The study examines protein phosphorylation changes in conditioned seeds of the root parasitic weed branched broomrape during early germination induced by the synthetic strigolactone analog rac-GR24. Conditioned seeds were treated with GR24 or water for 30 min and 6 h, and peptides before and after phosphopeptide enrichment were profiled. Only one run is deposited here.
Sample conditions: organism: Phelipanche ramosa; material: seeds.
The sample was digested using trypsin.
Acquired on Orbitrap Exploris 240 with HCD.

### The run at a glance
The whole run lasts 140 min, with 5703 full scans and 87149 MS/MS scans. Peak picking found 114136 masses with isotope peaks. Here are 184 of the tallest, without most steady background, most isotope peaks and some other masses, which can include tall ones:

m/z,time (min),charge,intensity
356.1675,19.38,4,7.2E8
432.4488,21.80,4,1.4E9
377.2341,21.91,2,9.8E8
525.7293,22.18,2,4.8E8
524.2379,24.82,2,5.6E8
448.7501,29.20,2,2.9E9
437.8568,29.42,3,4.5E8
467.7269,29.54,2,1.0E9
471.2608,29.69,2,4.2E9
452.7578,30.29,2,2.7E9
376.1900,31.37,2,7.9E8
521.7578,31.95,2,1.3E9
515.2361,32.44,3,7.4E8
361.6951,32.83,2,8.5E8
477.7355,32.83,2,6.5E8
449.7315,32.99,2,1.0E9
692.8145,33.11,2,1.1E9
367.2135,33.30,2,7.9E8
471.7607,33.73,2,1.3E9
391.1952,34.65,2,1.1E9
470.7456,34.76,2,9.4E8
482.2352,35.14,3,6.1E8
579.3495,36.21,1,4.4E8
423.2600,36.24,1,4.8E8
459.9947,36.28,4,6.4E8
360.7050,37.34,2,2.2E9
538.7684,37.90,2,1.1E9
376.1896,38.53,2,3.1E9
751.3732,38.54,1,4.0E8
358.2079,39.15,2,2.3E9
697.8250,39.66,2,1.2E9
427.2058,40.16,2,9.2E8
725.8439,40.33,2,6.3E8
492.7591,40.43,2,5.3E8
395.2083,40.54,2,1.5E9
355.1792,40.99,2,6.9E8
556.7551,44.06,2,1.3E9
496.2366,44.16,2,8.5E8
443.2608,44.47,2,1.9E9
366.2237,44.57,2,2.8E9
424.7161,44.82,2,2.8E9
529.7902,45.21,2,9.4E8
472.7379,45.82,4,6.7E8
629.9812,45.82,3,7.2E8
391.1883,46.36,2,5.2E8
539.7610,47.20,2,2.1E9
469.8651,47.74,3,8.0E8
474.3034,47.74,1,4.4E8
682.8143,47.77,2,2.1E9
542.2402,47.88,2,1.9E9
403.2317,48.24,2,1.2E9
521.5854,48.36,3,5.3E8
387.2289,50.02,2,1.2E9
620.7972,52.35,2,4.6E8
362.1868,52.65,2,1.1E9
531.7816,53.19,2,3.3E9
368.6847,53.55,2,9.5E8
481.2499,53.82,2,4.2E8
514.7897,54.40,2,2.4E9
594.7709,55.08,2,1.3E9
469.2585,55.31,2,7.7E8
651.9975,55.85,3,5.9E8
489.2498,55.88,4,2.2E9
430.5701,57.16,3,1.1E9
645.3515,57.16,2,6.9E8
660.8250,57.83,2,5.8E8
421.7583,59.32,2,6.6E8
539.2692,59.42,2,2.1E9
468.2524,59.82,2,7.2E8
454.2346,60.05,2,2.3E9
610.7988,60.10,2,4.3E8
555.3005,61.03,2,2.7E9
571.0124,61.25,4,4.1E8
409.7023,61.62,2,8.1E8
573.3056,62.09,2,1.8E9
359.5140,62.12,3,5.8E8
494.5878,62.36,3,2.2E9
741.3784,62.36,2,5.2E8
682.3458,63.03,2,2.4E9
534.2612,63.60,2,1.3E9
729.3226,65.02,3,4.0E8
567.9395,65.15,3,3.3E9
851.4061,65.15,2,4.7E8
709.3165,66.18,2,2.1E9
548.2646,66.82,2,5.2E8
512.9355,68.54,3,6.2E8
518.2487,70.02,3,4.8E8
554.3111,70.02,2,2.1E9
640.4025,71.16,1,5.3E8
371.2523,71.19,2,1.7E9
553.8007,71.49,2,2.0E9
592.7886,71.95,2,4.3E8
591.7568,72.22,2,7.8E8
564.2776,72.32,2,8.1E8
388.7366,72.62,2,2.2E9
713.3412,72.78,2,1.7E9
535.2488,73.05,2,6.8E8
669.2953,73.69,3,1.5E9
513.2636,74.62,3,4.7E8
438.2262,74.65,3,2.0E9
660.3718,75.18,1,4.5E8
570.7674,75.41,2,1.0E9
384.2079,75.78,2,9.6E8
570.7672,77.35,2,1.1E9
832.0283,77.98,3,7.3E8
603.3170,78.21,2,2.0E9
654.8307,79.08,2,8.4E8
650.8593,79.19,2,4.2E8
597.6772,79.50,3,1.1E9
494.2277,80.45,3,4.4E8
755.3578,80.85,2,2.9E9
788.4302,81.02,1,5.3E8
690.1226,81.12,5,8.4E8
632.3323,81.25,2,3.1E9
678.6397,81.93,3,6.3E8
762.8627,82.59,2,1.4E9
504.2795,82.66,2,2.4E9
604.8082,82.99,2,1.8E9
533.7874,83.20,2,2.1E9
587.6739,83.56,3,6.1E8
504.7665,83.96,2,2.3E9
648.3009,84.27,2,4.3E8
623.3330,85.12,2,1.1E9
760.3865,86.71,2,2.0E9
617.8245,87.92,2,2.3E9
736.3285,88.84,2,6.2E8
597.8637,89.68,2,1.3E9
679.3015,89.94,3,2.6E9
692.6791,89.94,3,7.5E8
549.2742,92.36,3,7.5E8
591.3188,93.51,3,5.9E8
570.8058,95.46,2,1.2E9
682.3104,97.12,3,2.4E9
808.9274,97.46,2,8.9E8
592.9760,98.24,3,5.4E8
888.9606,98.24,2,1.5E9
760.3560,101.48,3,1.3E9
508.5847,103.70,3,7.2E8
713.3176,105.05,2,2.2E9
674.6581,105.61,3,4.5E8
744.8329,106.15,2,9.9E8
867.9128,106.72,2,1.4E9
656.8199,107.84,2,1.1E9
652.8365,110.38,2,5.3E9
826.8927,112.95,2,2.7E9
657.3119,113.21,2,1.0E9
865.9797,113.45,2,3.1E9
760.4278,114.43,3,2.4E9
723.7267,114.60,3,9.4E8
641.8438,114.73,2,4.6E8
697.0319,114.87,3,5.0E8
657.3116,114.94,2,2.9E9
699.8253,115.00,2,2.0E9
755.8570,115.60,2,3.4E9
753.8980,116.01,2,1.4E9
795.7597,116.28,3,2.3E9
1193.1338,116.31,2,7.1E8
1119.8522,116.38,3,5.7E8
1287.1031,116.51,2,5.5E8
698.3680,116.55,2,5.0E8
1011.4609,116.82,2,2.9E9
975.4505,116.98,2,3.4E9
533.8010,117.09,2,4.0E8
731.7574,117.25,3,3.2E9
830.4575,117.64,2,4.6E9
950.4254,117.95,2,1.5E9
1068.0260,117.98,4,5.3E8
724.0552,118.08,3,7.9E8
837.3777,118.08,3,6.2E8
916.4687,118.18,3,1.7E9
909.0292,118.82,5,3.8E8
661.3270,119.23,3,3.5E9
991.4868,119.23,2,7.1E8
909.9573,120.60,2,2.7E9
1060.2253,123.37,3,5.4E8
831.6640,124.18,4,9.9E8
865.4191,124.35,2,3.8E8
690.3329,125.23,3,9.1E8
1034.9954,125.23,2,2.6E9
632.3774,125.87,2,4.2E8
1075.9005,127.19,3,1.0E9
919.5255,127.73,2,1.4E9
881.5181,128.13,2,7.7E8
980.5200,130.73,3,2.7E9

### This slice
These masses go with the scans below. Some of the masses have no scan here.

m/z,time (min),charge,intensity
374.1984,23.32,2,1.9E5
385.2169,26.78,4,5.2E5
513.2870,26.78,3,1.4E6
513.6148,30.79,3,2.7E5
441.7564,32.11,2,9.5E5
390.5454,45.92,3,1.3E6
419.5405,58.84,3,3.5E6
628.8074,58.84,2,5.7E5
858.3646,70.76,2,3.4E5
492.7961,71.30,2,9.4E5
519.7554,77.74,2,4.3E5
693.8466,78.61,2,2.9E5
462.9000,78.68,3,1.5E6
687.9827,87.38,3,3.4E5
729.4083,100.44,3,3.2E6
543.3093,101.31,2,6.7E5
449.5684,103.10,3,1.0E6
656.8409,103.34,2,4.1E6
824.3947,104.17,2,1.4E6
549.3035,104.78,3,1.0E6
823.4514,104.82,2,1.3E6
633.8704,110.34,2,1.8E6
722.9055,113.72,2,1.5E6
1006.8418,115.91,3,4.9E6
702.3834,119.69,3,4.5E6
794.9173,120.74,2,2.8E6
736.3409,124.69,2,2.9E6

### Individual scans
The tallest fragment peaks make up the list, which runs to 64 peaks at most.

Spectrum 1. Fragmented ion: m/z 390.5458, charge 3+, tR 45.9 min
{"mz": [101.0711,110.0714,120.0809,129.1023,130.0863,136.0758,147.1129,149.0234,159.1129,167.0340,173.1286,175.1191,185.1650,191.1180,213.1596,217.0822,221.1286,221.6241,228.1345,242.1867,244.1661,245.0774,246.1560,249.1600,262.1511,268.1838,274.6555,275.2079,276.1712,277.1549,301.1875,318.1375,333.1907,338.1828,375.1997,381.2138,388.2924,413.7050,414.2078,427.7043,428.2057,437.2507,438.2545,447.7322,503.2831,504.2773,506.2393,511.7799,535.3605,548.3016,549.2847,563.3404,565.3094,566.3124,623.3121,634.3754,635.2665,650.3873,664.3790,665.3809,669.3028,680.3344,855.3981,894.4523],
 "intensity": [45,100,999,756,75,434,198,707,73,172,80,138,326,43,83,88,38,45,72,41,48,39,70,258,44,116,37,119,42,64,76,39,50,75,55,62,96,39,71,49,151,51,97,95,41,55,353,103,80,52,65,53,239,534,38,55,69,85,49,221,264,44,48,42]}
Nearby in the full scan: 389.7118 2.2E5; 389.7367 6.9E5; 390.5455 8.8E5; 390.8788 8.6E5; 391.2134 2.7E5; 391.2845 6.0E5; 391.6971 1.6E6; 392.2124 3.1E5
Top hit: QEVYDFIKK
Est. probability: 0.40
Other contenders: QEVYDFLKK (prob. 0.40)
The sequence fits with Ile and with Leu.
Assigned peaks for the first candidate: 147.1129 (y1), 275.2079 (y2), 388.2924 (y3), 535.3605 (y4), 268.1838 (y4^2), 650.3873 (y5), 635.2665 (b5), 129.1023 (y1-H2O), 130.0863 (y1-NH3), 101.0711 (a1), 120.0809 (immonium F), 136.0758 (immonium Y)

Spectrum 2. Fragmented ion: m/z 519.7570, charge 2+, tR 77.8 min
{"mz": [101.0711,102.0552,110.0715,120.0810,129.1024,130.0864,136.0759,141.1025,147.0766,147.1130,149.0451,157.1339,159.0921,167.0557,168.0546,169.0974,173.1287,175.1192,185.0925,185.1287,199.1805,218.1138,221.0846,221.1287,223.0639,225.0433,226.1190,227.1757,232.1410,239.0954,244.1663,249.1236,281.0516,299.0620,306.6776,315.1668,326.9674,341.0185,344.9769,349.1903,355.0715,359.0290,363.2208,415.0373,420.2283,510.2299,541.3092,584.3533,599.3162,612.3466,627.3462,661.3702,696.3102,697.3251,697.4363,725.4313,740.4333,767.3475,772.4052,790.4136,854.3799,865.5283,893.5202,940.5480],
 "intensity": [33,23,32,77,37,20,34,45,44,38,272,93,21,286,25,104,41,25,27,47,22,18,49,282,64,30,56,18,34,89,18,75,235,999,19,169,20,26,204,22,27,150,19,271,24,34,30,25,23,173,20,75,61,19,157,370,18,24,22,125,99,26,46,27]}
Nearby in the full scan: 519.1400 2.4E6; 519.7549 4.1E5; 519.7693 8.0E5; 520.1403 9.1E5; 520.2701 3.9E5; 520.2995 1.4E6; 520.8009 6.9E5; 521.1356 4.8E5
Top hit: ALSAWYDGR
Est. probability: 0.65
Other contenders: AISAWYDGR (prob. 0.25)
The sequence fits with Ile and with Leu.
Assigned peaks for the first candidate: 175.1192 (y1), 232.1410 (y2), 510.2299 (y4), 696.3102 (y5), 767.3475 (y6), 854.3799 (y7), 185.1287 (b2), 157.1339 (a2), 244.1663 (a3), 136.0759 (immonium Y), 159.0921 (immonium W)

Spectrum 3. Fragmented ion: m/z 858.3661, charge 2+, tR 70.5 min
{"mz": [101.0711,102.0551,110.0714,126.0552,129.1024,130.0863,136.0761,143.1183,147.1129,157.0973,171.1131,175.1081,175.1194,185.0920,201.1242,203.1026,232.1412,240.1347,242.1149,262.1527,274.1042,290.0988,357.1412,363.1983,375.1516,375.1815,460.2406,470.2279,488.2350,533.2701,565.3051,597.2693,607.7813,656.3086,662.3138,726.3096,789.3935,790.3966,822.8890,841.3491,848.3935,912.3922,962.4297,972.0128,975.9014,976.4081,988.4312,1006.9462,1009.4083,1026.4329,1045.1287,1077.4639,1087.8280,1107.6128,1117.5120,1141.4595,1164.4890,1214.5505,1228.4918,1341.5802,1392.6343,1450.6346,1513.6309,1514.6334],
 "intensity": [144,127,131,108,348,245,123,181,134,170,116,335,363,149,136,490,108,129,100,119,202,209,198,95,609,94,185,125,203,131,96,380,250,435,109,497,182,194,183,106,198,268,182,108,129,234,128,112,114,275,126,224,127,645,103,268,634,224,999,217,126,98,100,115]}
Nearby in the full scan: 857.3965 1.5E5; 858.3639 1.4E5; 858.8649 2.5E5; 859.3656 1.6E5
Top hit: TTGDITDDWNSM(ox)TSR
Est. probability: 0.99
Assigned peaks: 175.1194 (y1), 262.1527 (y2), 363.1983 (y3), 597.2693 (y5), 1228.4918 (y10), 1341.5802 (y11), 1513.6309 (y13), 203.1026 (b2), 375.1516 (b4), 488.2350 (b5), 533.2701 (y5-CH4SO), 1164.4890 (y10-CH4SO), 185.0920 (b2-H2O), 242.1149 (b3-H2O), 357.1412 (b4-H2O), 470.2279 (b5-H2O), 175.1081 (a2), 460.2406 (a5), 274.1042 (int. TGD), 1514.6334 (y13 isotope)

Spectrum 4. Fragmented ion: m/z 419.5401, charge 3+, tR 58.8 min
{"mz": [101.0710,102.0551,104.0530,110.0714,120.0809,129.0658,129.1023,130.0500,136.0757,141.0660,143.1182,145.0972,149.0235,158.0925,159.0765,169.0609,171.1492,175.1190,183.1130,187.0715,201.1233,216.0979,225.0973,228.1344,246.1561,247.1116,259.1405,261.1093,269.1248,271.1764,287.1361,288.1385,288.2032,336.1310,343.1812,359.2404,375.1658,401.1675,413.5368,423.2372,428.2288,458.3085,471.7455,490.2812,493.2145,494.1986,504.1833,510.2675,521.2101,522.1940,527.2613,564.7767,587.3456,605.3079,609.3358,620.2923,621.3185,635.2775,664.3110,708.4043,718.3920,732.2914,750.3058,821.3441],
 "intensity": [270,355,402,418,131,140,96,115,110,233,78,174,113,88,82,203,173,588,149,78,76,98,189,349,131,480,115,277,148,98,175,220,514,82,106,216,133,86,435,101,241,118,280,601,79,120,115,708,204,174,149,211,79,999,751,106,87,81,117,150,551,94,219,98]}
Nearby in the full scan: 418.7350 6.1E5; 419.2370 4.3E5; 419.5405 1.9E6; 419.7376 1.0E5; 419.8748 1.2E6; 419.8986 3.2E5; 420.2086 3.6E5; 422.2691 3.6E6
Top hit: QGESHLDAMLR
Est. probability: 0.99
Assigned peaks: 175.1190 (y1), 288.2032 (y2), 490.2812 (y4), 605.3079 (y5), 718.3920 (y6), 428.2288 (y7^2), 471.7455 (y8^2), 564.7767 (y10^2), 271.1764 (y2-NH3), 527.2613 (y9-H2O^2), 169.0609 (b2-NH3), 521.2101 (b5-H2O), 522.1940 (b5-NH3), 261.1093 (b5-H2O^2), 635.2775 (b6-NH3), 750.3058 (b7-NH3), 375.1658 (b7-H2O^2), 821.3441 (b8-NH3), 101.0710 (a1), 158.0925 (a2), 287.1361 (a3), 413.5368 (p-H2O^3), 159.0765 (int. GE-CO), 187.0715 (int. GE), 225.0973 (int. SH), 102.0551 (immonium E), 104.0530 (immonium M), 110.0714 (immonium H)

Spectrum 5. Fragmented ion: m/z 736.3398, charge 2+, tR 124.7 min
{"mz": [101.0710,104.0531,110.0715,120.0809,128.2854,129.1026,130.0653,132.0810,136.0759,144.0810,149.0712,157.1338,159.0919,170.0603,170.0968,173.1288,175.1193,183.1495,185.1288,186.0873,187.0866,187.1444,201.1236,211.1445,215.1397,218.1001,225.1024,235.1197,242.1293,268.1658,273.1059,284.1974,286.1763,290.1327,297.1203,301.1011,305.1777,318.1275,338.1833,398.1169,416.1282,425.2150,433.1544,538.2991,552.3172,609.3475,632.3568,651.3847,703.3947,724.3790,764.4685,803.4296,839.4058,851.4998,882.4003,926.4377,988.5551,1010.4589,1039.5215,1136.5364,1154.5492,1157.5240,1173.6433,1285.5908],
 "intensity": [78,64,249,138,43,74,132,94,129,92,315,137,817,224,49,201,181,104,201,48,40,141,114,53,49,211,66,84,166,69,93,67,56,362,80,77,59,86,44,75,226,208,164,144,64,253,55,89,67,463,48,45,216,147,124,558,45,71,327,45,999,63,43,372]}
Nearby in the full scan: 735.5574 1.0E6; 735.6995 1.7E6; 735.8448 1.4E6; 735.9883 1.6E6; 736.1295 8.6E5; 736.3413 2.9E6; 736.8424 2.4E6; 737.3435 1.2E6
Top hit: WMDLSDWLSYR
Est. probability: 0.99
Assigned peaks: 175.1193 (y1), 338.1833 (y2), 425.2150 (y3), 538.2991 (y4), 724.3790 (y5), 839.4058 (y6), 926.4377 (y7), 1039.5215 (y8), 1154.5492 (y9), 1285.5908 (y10), 318.1275 (b2), 433.1544 (b3), 1136.5364 (y9-H2O), 290.1327 (a2), 173.1288 (int. LS-CO), 201.1236 (int. LS), 104.0531 (immonium M), 136.0759 (immonium Y), 159.0919 (immonium W)

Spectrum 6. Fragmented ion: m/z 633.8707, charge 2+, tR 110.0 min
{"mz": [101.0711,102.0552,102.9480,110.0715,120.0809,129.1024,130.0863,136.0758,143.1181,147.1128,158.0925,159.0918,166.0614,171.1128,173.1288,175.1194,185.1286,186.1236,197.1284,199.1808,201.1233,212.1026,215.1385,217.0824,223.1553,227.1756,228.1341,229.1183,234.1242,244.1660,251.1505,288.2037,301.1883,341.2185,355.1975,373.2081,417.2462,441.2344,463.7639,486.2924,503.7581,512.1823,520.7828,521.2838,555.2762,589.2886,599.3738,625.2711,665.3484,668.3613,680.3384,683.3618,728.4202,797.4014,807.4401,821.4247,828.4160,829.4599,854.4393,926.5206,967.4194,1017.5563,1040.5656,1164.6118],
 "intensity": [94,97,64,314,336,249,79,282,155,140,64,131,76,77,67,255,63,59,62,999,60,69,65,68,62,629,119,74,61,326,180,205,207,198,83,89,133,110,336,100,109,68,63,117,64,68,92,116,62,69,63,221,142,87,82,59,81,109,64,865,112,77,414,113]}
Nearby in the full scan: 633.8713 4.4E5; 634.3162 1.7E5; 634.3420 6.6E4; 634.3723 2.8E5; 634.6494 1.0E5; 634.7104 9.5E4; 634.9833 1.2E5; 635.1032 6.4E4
Top hit: unknown

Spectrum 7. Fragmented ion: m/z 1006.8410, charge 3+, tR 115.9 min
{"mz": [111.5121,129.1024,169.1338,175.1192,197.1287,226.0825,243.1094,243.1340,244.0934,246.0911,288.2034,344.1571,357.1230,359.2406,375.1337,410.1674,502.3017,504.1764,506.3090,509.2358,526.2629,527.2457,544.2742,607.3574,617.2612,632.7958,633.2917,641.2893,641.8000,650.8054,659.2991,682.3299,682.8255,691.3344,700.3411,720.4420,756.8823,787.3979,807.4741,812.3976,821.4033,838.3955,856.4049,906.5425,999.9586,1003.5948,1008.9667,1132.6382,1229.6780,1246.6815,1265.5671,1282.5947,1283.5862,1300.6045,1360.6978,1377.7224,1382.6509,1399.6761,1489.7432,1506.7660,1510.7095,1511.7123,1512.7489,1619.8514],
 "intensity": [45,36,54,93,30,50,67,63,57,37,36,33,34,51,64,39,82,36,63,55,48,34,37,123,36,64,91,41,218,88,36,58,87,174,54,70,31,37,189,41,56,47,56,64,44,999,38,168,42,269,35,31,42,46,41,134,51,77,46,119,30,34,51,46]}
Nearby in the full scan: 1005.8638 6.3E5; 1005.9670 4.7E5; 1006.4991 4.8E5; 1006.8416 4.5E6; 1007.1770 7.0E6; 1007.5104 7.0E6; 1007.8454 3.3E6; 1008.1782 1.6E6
Top hit: QNTTVDKPEDAIVIEMN(deam)EPVSLSFALR as its M+1 isotope
Est. probability: 0.75
Other contenders: QNTTVDKPEDAIVIEMNEPVSLSFALR as its M+2 isotope (prob. 0.10)
A deamidated peptide is hard to tell from a heavier isotope of the unmodified one.
Assigned peaks for the first candidate: 175.1192 (y1), 288.2034 (y2), 359.2406 (y3), 506.3090 (y4), 243.1094 (b2), 344.1571 (b3), 544.2742 (b5), 659.2991 (b6), 787.3979 (b7), 226.0825 (b2-NH3), 526.2629 (b5-H2O), 527.2457 (b5-NH3), 641.2893 (b6-H2O)

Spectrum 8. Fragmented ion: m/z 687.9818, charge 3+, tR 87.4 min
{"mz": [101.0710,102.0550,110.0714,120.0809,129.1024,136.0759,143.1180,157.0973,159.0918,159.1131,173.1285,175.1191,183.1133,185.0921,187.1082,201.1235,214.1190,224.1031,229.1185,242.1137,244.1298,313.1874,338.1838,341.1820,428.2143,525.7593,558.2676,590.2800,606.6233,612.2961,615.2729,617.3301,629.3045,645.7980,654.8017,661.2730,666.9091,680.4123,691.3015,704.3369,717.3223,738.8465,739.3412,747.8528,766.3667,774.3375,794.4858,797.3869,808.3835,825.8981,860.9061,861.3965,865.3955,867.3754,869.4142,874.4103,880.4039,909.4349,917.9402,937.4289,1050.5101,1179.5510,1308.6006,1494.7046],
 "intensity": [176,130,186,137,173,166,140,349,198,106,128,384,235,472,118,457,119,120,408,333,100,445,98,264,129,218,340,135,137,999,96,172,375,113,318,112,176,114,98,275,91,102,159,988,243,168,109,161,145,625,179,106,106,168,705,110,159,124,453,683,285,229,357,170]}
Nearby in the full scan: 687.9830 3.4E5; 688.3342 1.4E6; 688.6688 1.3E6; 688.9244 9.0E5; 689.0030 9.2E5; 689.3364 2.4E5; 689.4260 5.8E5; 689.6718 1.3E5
Top hit: VTQWNLDFTEHSEQGDR
Est. probability: 0.90
Assigned peaks: 175.1191 (y1), 691.3015 (y6), 717.3223 (y12^2), 774.3375 (y13^2), 867.3754 (y14^2), 201.1235 (b2), 629.3045 (b5), 183.1133 (b2-H2O), 173.1285 (a2), 101.0710 (immonium Q), 102.0550 (immonium E), 110.0714 (immonium H), 120.0809 (immonium F), 159.0918 (immonium W)

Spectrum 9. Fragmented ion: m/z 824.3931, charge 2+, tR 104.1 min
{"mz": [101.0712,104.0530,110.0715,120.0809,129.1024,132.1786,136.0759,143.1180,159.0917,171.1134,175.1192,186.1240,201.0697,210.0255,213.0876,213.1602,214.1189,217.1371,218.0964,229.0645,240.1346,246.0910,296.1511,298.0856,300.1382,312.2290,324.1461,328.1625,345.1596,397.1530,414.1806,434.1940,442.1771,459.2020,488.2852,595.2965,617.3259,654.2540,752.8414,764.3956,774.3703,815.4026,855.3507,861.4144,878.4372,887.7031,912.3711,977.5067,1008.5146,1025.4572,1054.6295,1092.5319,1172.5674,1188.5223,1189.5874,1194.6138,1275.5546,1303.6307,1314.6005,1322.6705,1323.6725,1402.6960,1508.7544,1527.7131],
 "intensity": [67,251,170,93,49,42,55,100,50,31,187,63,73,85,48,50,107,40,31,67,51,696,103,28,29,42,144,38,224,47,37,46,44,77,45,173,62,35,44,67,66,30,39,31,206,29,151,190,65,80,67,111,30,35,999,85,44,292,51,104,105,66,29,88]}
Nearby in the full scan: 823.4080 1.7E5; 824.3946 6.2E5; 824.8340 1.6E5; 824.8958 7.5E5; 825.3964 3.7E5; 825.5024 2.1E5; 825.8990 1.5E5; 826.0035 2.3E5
Top hit: MNVNPDVNFEELAR
Est. probability: 0.99
Assigned peaks: 175.1192 (y1), 488.2852 (y4), 617.3259 (y5), 764.3956 (y6), 878.4372 (y7), 977.5067 (y8), 1092.5319 (y9), 1189.5874 (y10), 595.2965 (y10^2), 1303.6307 (y11), 1402.6960 (y12), 246.0910 (b2), 345.1596 (b3), 459.2020 (b4), 861.4144 (y7-NH3), 1172.5674 (y10-NH3), 229.0645 (b2-NH3), 442.1771 (b4-NH3), 654.2540 (b6-NH3), 218.0964 (a2), 186.1240 (int. NV-CO), 213.0876 (int. PD), 214.1189 (int. NV), 328.1625 (int. NVN), 104.0530 (immonium M), 120.0809 (immonium F)

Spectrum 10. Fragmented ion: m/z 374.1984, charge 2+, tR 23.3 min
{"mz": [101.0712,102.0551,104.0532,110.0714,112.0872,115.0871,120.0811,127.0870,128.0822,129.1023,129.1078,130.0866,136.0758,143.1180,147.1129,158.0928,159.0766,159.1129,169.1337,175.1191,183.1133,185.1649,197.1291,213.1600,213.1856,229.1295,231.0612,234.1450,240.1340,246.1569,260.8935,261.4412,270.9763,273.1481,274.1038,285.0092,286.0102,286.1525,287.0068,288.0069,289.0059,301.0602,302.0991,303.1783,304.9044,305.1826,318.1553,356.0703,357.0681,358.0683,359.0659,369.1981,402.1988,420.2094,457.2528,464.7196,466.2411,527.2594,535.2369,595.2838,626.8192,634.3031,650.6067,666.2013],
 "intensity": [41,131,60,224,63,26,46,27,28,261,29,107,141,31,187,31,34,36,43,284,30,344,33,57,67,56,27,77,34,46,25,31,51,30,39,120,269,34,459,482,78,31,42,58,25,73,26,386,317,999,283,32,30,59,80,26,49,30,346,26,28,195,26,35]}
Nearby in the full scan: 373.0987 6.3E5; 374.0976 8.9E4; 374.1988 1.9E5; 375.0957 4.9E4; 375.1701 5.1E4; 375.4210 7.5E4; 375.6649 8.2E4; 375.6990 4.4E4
Top hit: LVDDASK
Est. probability: 0.98
Assigned peaks: 147.1129 (y1), 234.1450 (y2), 305.1826 (y3), 420.2094 (y4), 535.2369 (y5), 634.3031 (y6), 213.1600 (b2), 129.1023 (y1-H2O), 130.0866 (y1-NH3), 402.1988 (y4-H2O), 185.1649 (a2)

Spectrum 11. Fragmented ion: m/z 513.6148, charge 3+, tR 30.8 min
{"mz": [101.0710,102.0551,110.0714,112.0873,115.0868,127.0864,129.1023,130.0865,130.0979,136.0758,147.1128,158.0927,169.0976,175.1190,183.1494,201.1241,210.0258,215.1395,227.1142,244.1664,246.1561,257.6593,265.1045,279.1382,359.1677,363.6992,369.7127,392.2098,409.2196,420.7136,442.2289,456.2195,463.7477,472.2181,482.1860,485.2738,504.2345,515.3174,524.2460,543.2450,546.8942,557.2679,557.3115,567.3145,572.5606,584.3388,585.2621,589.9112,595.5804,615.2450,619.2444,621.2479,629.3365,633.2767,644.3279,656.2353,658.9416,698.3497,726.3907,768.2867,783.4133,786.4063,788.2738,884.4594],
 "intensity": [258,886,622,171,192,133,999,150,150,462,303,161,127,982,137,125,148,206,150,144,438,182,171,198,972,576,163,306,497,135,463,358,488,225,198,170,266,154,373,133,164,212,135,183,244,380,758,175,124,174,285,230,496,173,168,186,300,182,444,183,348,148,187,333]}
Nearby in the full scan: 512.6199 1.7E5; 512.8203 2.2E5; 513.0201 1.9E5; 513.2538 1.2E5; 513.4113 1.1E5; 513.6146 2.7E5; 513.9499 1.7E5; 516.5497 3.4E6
Top hit: KIENVATGPN(deam)NRPK
Est. probability: 0.65
Other contenders: KIENVATGPNN(deam)RPK (prob. 0.35)
Too few site-determining ions to place the modification firmly.
Assigned peaks for the first candidate: 147.1128 (y1), 244.1664 (y2), 257.6593 (y4^2), 629.3365 (y5), 726.3907 (y6), 363.6992 (y6^2), 783.4133 (y7), 392.2098 (y7^2), 884.4594 (y8), 485.2738 (b4), 584.3388 (b5), 129.1023 (y1-H2O), 130.0865 (y1-NH3), 567.3145 (b5-NH3), 369.7127 (b7-H2O^2), 102.0551 (immonium E), 112.0873 (immonium R-NH3)

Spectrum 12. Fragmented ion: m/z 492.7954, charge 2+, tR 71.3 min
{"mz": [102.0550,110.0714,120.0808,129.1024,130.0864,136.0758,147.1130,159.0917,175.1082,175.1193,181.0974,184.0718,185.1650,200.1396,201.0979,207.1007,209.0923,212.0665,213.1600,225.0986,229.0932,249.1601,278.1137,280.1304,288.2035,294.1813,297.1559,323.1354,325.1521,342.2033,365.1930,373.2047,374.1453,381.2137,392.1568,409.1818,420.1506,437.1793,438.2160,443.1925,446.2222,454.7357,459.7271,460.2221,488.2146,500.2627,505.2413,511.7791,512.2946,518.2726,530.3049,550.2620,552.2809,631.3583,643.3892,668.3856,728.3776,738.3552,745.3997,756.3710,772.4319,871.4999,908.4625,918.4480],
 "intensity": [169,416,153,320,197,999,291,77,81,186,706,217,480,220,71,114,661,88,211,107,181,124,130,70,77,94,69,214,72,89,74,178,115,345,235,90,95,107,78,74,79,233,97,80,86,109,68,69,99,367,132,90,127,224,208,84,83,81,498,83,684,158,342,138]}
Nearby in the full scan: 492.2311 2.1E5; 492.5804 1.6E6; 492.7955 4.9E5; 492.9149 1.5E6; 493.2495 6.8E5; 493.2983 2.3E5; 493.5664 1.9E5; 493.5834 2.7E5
Top hit: IVEIQLNR
Est. probability: 0.95
Assigned peaks: 175.1193 (y1), 530.3049 (y4), 643.3892 (y5), 772.4319 (y6), 871.4999 (y7), 213.1600 (b2), 342.2033 (b3), 512.2946 (y4-H2O), 185.1650 (a2), 102.0550 (immonium E)

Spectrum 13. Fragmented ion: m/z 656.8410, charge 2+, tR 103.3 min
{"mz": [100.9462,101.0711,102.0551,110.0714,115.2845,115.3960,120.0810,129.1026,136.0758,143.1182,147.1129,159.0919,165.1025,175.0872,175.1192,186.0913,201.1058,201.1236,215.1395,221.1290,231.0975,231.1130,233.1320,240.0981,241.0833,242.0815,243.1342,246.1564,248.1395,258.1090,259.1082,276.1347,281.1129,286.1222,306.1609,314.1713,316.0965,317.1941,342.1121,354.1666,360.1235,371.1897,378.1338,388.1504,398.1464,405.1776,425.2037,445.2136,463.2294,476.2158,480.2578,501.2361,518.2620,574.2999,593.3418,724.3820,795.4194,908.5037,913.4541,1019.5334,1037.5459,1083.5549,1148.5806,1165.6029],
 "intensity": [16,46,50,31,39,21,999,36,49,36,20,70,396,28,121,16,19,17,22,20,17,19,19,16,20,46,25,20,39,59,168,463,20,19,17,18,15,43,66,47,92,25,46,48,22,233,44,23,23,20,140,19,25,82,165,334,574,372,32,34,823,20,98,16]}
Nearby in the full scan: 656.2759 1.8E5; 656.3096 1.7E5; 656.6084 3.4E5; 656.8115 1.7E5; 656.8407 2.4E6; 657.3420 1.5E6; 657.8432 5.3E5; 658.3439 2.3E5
Top hit: FQELAMIYAAR
Est. probability: 0.50
Other contenders: FQELAMLYAAR (prob. 0.50)
The sequence fits with Ile and with Leu.
Assigned peaks for the first candidate: 175.1192 (y1), 246.1564 (y2), 317.1941 (y3), 480.2578 (y4), 593.3418 (y5), 724.3820 (y6), 795.4194 (y7), 908.5037 (y8), 1037.5459 (y9), 1165.6029 (y10), 276.1347 (b2), 405.1776 (b3), 518.2620 (b4), 463.2294 (y4-NH3), 1019.5334 (y9-H2O), 1148.5806 (y10-NH3), 574.2999 (y10-H2O^2), 259.1082 (b2-NH3), 388.1504 (b3-NH3), 501.2361 (b4-NH3), 248.1395 (a2), 215.1395 (int. EL-CO), 240.0981 (int. QE-H2O), 243.1342 (int. EL), 258.1090 (int. QE), 314.1713 (int. ELA), 445.2136 (int. ELAM), 101.0711 (immonium Q), 102.0551 (immonium E), 120.0810 (immonium F), 136.0758 (immonium Y)

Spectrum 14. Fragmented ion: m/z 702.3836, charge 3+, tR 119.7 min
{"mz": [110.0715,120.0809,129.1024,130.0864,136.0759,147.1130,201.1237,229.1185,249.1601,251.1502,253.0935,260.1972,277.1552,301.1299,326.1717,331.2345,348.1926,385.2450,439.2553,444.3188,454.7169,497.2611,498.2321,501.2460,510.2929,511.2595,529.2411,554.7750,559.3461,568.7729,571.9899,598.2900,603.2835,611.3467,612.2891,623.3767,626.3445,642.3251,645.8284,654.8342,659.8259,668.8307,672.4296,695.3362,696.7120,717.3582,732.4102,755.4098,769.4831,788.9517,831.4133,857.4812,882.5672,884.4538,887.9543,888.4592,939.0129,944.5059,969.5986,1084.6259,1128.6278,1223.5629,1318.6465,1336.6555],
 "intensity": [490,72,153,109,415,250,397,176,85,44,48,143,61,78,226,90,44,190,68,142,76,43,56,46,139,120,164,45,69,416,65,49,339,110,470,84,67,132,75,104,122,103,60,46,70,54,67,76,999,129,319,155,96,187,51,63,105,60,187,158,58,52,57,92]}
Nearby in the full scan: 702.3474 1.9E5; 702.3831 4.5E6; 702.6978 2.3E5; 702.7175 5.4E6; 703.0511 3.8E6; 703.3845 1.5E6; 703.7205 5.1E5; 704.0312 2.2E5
Top hit: unidentified

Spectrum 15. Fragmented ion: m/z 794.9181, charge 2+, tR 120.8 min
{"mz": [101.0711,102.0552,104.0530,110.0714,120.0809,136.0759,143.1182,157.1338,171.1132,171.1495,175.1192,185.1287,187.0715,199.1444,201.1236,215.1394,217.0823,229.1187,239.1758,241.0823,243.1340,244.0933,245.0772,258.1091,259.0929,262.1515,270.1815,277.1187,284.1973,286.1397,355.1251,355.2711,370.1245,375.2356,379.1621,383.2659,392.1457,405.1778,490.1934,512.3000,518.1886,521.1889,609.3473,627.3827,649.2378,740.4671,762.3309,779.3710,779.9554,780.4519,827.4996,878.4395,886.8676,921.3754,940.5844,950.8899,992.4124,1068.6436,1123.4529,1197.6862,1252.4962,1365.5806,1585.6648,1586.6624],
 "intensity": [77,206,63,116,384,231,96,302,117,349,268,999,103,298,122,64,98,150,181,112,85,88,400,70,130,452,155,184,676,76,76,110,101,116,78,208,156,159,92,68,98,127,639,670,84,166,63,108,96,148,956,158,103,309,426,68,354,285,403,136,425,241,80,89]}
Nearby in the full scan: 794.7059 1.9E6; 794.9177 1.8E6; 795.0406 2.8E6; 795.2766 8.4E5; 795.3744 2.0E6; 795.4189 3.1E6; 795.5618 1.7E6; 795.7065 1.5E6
Top hit: DEFEQISIPILER
Est. probability: 0.99
Assigned peaks: 175.1192 (y1), 627.3827 (y5), 740.4671 (y6), 827.4996 (y7), 940.5844 (y8), 1068.6436 (y9), 1197.6862 (y10), 245.0772 (b2), 392.1457 (b3), 521.1889 (b4), 762.3309 (b6), 217.0823 (a2), 405.1778 (int. FEQ), 101.0711 (immonium Q), 102.0552 (immonium E), 120.0809 (immonium F)

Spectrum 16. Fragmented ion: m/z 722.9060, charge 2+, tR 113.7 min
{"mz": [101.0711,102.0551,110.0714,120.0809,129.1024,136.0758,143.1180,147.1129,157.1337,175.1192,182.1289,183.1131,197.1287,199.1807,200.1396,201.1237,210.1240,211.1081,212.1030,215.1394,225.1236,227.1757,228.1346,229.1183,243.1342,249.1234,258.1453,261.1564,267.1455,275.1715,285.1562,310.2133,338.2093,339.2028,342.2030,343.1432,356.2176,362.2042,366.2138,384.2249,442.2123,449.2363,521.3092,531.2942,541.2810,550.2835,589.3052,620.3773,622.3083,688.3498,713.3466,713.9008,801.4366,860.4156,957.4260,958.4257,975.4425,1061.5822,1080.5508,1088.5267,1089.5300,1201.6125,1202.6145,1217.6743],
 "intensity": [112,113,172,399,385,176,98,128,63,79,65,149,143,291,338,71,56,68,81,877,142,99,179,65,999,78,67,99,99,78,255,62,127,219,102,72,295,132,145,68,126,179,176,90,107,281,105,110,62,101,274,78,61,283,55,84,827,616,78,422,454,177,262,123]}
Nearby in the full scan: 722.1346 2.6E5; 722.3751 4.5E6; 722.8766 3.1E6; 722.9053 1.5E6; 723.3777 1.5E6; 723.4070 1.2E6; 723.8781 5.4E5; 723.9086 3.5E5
Top hit: QVGVPNMVVFLNK
Est. probability: 0.99
Assigned peaks: 147.1129 (y1), 261.1564 (y2), 521.3092 (y4), 620.3773 (y5), 1061.5822 (y9), 531.2942 (y9^2), 1217.6743 (y11), 228.1346 (b2), 285.1562 (b3), 384.2249 (b4), 129.1024 (y1-H2O), 210.1240 (b2-H2O), 211.1081 (b2-NH3), 267.1455 (b3-H2O), 366.2138 (b4-H2O), 101.0711 (a1), 200.1396 (a2), 713.9008 (p-H2O^2), 343.1432 (int. PNM), 442.2123 (int. VPNM), 541.2810 (int. PNMVV), 688.3498 (int. PNMVVF), 120.0809 (immonium F)

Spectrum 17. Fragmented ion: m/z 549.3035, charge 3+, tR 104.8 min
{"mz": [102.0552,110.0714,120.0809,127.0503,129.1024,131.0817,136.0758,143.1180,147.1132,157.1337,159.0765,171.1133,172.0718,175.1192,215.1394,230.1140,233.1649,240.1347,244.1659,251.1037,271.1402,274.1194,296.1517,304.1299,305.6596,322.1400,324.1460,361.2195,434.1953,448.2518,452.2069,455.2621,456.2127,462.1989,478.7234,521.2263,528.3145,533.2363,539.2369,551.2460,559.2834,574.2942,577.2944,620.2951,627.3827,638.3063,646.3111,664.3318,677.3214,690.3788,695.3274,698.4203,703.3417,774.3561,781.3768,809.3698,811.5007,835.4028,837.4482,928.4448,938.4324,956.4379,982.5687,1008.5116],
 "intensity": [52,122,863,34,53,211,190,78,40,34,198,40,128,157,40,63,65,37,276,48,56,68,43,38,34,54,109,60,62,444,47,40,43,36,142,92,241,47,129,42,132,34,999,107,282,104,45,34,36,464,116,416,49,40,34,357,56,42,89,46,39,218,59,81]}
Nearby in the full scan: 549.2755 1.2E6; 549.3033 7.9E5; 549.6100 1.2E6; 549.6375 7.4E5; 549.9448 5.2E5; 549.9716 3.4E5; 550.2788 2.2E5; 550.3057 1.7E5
Top hit: SAASYALGNIAVGNLPK
Est. probability: 0.99
Assigned peaks: 147.1132 (y1), 244.1659 (y2), 528.3145 (y5), 627.3827 (y6), 698.4203 (y7), 811.5007 (y8), 982.5687 (y10), 159.0765 (b2), 230.1140 (b3), 551.2460 (b6), 664.3318 (b7), 835.4028 (b9), 129.1024 (y1-H2O), 462.1989 (b5-H2O), 533.2363 (b6-H2O), 703.3417 (b8-H2O), 131.0817 (a2), 271.1402 (int. VGN), 304.1299 (int. ASY-H2O), 322.1400 (int. ASY), 136.0758 (immonium Y)

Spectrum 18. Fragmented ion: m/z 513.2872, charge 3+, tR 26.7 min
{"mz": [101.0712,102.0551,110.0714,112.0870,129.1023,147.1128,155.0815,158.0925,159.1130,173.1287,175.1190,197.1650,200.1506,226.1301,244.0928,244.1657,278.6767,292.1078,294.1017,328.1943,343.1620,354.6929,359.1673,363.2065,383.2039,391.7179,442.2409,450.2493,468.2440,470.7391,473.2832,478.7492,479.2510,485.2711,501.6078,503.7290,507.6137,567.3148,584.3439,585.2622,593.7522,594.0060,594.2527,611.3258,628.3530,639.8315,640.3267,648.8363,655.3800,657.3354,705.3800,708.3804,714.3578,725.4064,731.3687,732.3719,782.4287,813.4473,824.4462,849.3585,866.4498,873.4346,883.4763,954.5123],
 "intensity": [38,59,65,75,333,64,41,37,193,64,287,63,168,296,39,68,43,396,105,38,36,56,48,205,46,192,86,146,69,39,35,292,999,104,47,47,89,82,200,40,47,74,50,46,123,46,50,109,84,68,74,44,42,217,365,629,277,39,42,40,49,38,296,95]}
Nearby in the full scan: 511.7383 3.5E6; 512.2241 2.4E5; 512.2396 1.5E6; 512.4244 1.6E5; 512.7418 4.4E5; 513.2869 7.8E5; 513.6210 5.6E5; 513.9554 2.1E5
Top hit: KIENVATGPNNRPK
Est. probability: 0.99
Assigned peaks: 147.1128 (y1), 244.1657 (y2), 628.3530 (y5), 725.4064 (y6), 363.2065 (y6^2), 782.4287 (y7), 391.7179 (y7^2), 883.4763 (y8), 442.2409 (y8^2), 954.5123 (y9), 648.8363 (y12^2), 705.3800 (y13^2), 485.2711 (b4), 584.3439 (b5), 655.3800 (b6), 328.1943 (b6^2), 813.4473 (b8), 129.1023 (y1-H2O), 611.3258 (y5-NH3), 708.3804 (y6-NH3), 354.6929 (y6-NH3^2), 383.2039 (y7-NH3^2), 866.4498 (y8-NH3), 639.8315 (y12-H2O^2), 640.3267 (y12-NH3^2), 468.2440 (b4-NH3), 567.3148 (b5-NH3), 507.6137 (p-NH3^3), 343.1620 (int. ENV), 102.0551 (immonium E), 112.0870 (immonium R-NH3)

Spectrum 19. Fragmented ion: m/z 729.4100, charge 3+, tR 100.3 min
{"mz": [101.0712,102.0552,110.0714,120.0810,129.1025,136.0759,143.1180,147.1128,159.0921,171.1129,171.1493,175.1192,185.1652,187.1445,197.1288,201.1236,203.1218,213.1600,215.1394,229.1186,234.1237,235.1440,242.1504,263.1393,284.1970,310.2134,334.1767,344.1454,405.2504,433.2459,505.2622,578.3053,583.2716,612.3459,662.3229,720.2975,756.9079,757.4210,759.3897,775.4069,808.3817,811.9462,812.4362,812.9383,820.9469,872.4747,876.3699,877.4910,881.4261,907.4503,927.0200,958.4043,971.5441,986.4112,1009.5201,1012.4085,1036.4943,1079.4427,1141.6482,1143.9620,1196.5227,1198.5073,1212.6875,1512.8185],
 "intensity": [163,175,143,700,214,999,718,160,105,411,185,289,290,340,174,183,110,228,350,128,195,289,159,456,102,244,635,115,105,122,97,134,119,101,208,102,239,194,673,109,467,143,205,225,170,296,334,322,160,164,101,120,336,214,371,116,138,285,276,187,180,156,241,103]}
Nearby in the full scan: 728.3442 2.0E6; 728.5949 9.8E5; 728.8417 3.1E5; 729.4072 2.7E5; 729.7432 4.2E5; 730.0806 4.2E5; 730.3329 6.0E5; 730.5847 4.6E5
Top hit: VAYVLQGSGVAGIVLPEKD(me)EK
Est. probability: 0.45
Other contenders: VAYVLQGSGVAGIVLPEKDE(me)K (prob. 0.20); VAYVLQGSGVAGIVLPE(me)KDEK (prob. 0.20); VAYVLQGSGVAGIVLPEK(me)DEK (prob. 0.05)
Too few site-determining ions to place the modification firmly.
Assigned peaks for the first candidate: 147.1128 (y1), 759.3897 (y6), 872.4747 (y7), 971.5441 (y8), 1141.6482 (y10), 1212.6875 (y11), 1512.8185 (y15), 820.9469 (y16^2), 877.4910 (y17^2), 927.0200 (y18^2), 171.1129 (b2), 334.1767 (b3), 433.2459 (b4), 129.1025 (y1-H2O), 811.9462 (y16-H2O^2), 812.4362 (y16-NH3^2), 143.1180 (a2), 405.2504 (a4), 185.1652 (int. VL-CO), 213.1600 (int. VL), 235.1440 (int. YV-CO), 242.1504 (int. LQ), 263.1393 (int. YV), 310.2134 (int. VLP), 101.0712 (immonium Q), 102.0552 (immonium E), 136.0759 (immonium Y), 812.9383 (y16-NH3^2 isotope)

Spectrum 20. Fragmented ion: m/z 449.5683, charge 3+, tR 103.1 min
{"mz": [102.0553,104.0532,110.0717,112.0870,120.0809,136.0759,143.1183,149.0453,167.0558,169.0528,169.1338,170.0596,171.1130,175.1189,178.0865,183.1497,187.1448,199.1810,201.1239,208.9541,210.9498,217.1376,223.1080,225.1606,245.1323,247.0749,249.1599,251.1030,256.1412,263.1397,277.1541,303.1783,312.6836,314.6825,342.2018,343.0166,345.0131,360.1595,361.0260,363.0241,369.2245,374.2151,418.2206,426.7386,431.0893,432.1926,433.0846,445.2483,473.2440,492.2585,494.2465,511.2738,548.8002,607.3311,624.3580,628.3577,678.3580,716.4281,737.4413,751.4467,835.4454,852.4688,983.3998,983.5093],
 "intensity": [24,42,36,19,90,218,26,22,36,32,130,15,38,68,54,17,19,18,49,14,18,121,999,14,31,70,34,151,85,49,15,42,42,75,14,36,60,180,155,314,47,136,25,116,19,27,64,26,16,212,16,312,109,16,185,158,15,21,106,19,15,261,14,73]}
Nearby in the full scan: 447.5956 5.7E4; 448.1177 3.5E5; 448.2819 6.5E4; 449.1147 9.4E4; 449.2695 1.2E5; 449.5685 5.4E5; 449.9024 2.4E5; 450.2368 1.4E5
Top hit: SYLMDLLHAQR
Est. probability: 0.99
Assigned peaks: 175.1189 (y1), 303.1783 (y2), 374.2151 (y3), 511.2738 (y4), 256.1412 (y4^2), 624.3580 (y5), 312.6836 (y5^2), 737.4413 (y6), 369.2245 (y6^2), 852.4688 (y7), 426.7386 (y7^2), 983.5093 (y8), 492.2585 (y8^2), 548.8002 (y9^2), 251.1030 (b2), 494.2465 (y4-NH3), 607.3311 (y5-NH3), 835.4454 (y7-NH3), 418.2206 (y7-NH3^2), 223.1080 (a2), 217.1376 (int. LM-CO), 245.1323 (int. LM), 247.0749 (int. MD), 249.1599 (int. YL-CO), 277.1541 (int. YL), 342.2018 (int. DLL), 360.1595 (int. LMD), 473.2440 (int. LMDL), 104.0532 (immonium M), 110.0717 (immonium H), 112.0870 (immonium R-NH3), 136.0759 (immonium Y)

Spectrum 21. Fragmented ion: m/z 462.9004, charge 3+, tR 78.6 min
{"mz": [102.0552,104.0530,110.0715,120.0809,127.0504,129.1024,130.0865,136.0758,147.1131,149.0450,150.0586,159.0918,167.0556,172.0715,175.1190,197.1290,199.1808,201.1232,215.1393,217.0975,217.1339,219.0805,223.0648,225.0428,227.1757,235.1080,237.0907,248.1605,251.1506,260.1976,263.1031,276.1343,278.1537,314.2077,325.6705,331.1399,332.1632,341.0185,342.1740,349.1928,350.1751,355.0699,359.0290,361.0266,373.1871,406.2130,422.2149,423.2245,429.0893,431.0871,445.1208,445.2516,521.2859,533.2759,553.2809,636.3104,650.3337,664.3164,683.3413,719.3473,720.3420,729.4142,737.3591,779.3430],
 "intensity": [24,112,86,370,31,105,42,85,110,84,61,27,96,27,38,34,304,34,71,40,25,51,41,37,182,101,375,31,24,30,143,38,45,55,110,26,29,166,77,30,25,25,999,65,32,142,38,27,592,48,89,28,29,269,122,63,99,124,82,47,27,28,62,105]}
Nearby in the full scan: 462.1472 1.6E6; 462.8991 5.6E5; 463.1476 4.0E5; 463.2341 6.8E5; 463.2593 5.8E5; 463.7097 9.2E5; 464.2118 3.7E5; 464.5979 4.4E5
Top hit: GHINVDTPFGAMK
Est. probability: 0.99
Assigned peaks: 147.1131 (y1), 278.1537 (y2), 349.1928 (y3), 406.2130 (y4), 553.2809 (y5), 650.3337 (y6), 325.6705 (y6^2), 422.2149 (b4), 521.2859 (b5), 636.3104 (b6), 737.3591 (b7), 129.1024 (y1-H2O), 130.0865 (y1-NH3), 332.1632 (y3-NH3), 719.3473 (b7-H2O), 276.1343 (int. FGA), 373.1871 (int. PFGA), 104.0530 (immonium M), 110.0715 (immonium H), 120.0809 (immonium F)

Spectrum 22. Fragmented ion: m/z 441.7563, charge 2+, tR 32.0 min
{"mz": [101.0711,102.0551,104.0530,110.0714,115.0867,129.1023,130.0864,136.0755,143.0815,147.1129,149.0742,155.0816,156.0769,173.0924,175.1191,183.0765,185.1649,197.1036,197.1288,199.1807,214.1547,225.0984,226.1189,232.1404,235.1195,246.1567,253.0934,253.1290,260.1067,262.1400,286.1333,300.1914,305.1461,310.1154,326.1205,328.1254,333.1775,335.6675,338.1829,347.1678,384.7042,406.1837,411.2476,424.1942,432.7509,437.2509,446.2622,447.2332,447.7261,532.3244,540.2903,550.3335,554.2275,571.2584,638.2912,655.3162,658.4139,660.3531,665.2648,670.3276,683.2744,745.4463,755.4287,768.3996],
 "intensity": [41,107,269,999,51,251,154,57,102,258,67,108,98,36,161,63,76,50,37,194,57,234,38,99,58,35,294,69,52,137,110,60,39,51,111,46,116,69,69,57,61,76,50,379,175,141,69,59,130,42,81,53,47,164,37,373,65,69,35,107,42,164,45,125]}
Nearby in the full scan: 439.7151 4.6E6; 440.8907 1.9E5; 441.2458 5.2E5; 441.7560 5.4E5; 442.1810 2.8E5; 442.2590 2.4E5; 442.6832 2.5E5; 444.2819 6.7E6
Top hit: HSIVIADK
Est. probability: 0.99
Assigned peaks: 147.1129 (y1), 262.1400 (y2), 333.1775 (y3), 446.2622 (y4), 658.4139 (y6), 745.4463 (y7), 225.0984 (b2), 338.1829 (b3), 437.2509 (b4), 550.3335 (b5), 129.1023 (y1-H2O), 130.0864 (y1-NH3), 532.3244 (b5-H2O), 197.1036 (a2), 432.7509 (p-H2O^2), 300.1914 (int. SIV), 110.0714 (immonium H)

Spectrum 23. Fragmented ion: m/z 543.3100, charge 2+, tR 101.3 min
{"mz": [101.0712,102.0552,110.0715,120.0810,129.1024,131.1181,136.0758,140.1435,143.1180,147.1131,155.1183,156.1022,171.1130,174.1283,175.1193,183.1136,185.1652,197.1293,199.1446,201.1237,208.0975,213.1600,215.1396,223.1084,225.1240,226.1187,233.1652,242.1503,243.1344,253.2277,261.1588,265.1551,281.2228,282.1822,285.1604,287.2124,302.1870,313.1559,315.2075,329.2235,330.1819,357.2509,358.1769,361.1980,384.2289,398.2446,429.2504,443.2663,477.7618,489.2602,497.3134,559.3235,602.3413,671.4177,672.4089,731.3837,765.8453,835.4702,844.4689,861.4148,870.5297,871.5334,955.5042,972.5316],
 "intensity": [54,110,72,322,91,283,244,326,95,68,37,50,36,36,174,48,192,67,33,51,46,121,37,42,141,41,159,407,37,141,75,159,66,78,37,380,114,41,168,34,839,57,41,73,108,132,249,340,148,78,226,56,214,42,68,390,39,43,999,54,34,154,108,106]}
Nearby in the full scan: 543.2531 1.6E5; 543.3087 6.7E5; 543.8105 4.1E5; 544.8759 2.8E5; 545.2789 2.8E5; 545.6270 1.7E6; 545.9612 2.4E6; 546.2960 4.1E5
Top hit: IQIELQWR
Est. probability: 0.50
Other contenders: IQLELQWR (prob. 0.50)
The sequence fits with Ile and with Leu.
Assigned peaks for the first candidate: 175.1193 (y1), 361.1980 (y2), 489.2602 (y3), 602.3413 (y4), 731.3837 (y5), 844.4689 (y6), 972.5316 (y7), 242.1503 (b2), 955.5042 (y7-NH3), 477.7618 (y7-H2O^2), 225.1240 (b2-NH3), 101.0712 (immonium Q), 102.0552 (immonium E)

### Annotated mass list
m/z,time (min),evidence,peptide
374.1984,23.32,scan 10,LVDDASK
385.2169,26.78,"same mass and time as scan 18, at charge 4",KIENVATGPNNRPK
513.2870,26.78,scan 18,KIENVATGPNNRPK
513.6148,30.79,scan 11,KIENVATGPN(deam)NRPK (site uncertain)
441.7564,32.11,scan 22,HSIVIADK
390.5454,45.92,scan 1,QEVYDFIKK (only a guess)
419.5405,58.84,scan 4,QGESHLDAMLR
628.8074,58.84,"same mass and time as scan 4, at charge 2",QGESHLDAMLR
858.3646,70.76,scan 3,TTGDITDDWNSM(ox)TSR
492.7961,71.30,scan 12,IVEIQLNR
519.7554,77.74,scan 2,ALSAWYDGR (I or L uncertain)
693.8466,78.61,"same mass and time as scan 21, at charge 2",GHINVDTPFGAMK
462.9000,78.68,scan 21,GHINVDTPFGAMK
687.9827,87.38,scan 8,VTQWNLDFTEHSEQGDR
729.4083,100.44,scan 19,VAYVLQGSGVAGIVLPEKD(me)EK (site uncertain)
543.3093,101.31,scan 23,IQIELQWR (I or L uncertain)
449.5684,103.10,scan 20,SYLMDLLHAQR
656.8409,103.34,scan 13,FQELAMIYAAR (I or L uncertain)
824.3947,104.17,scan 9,MNVNPDVNFEELAR
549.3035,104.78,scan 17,SAASYALGNIAVGNLPK
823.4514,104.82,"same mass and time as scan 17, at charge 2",SAASYALGNIAVGNLPK
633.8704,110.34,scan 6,no label
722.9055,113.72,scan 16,QVGVPNMVVFLNK
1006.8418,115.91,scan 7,QNTTVDKPEDAIVIEMN(deam)EPVSLSFALR as its M+1 isotope (uncertain)
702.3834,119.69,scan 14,no label
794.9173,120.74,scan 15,DEFEQISIPILER
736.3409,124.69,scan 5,WMDLSDWLSYR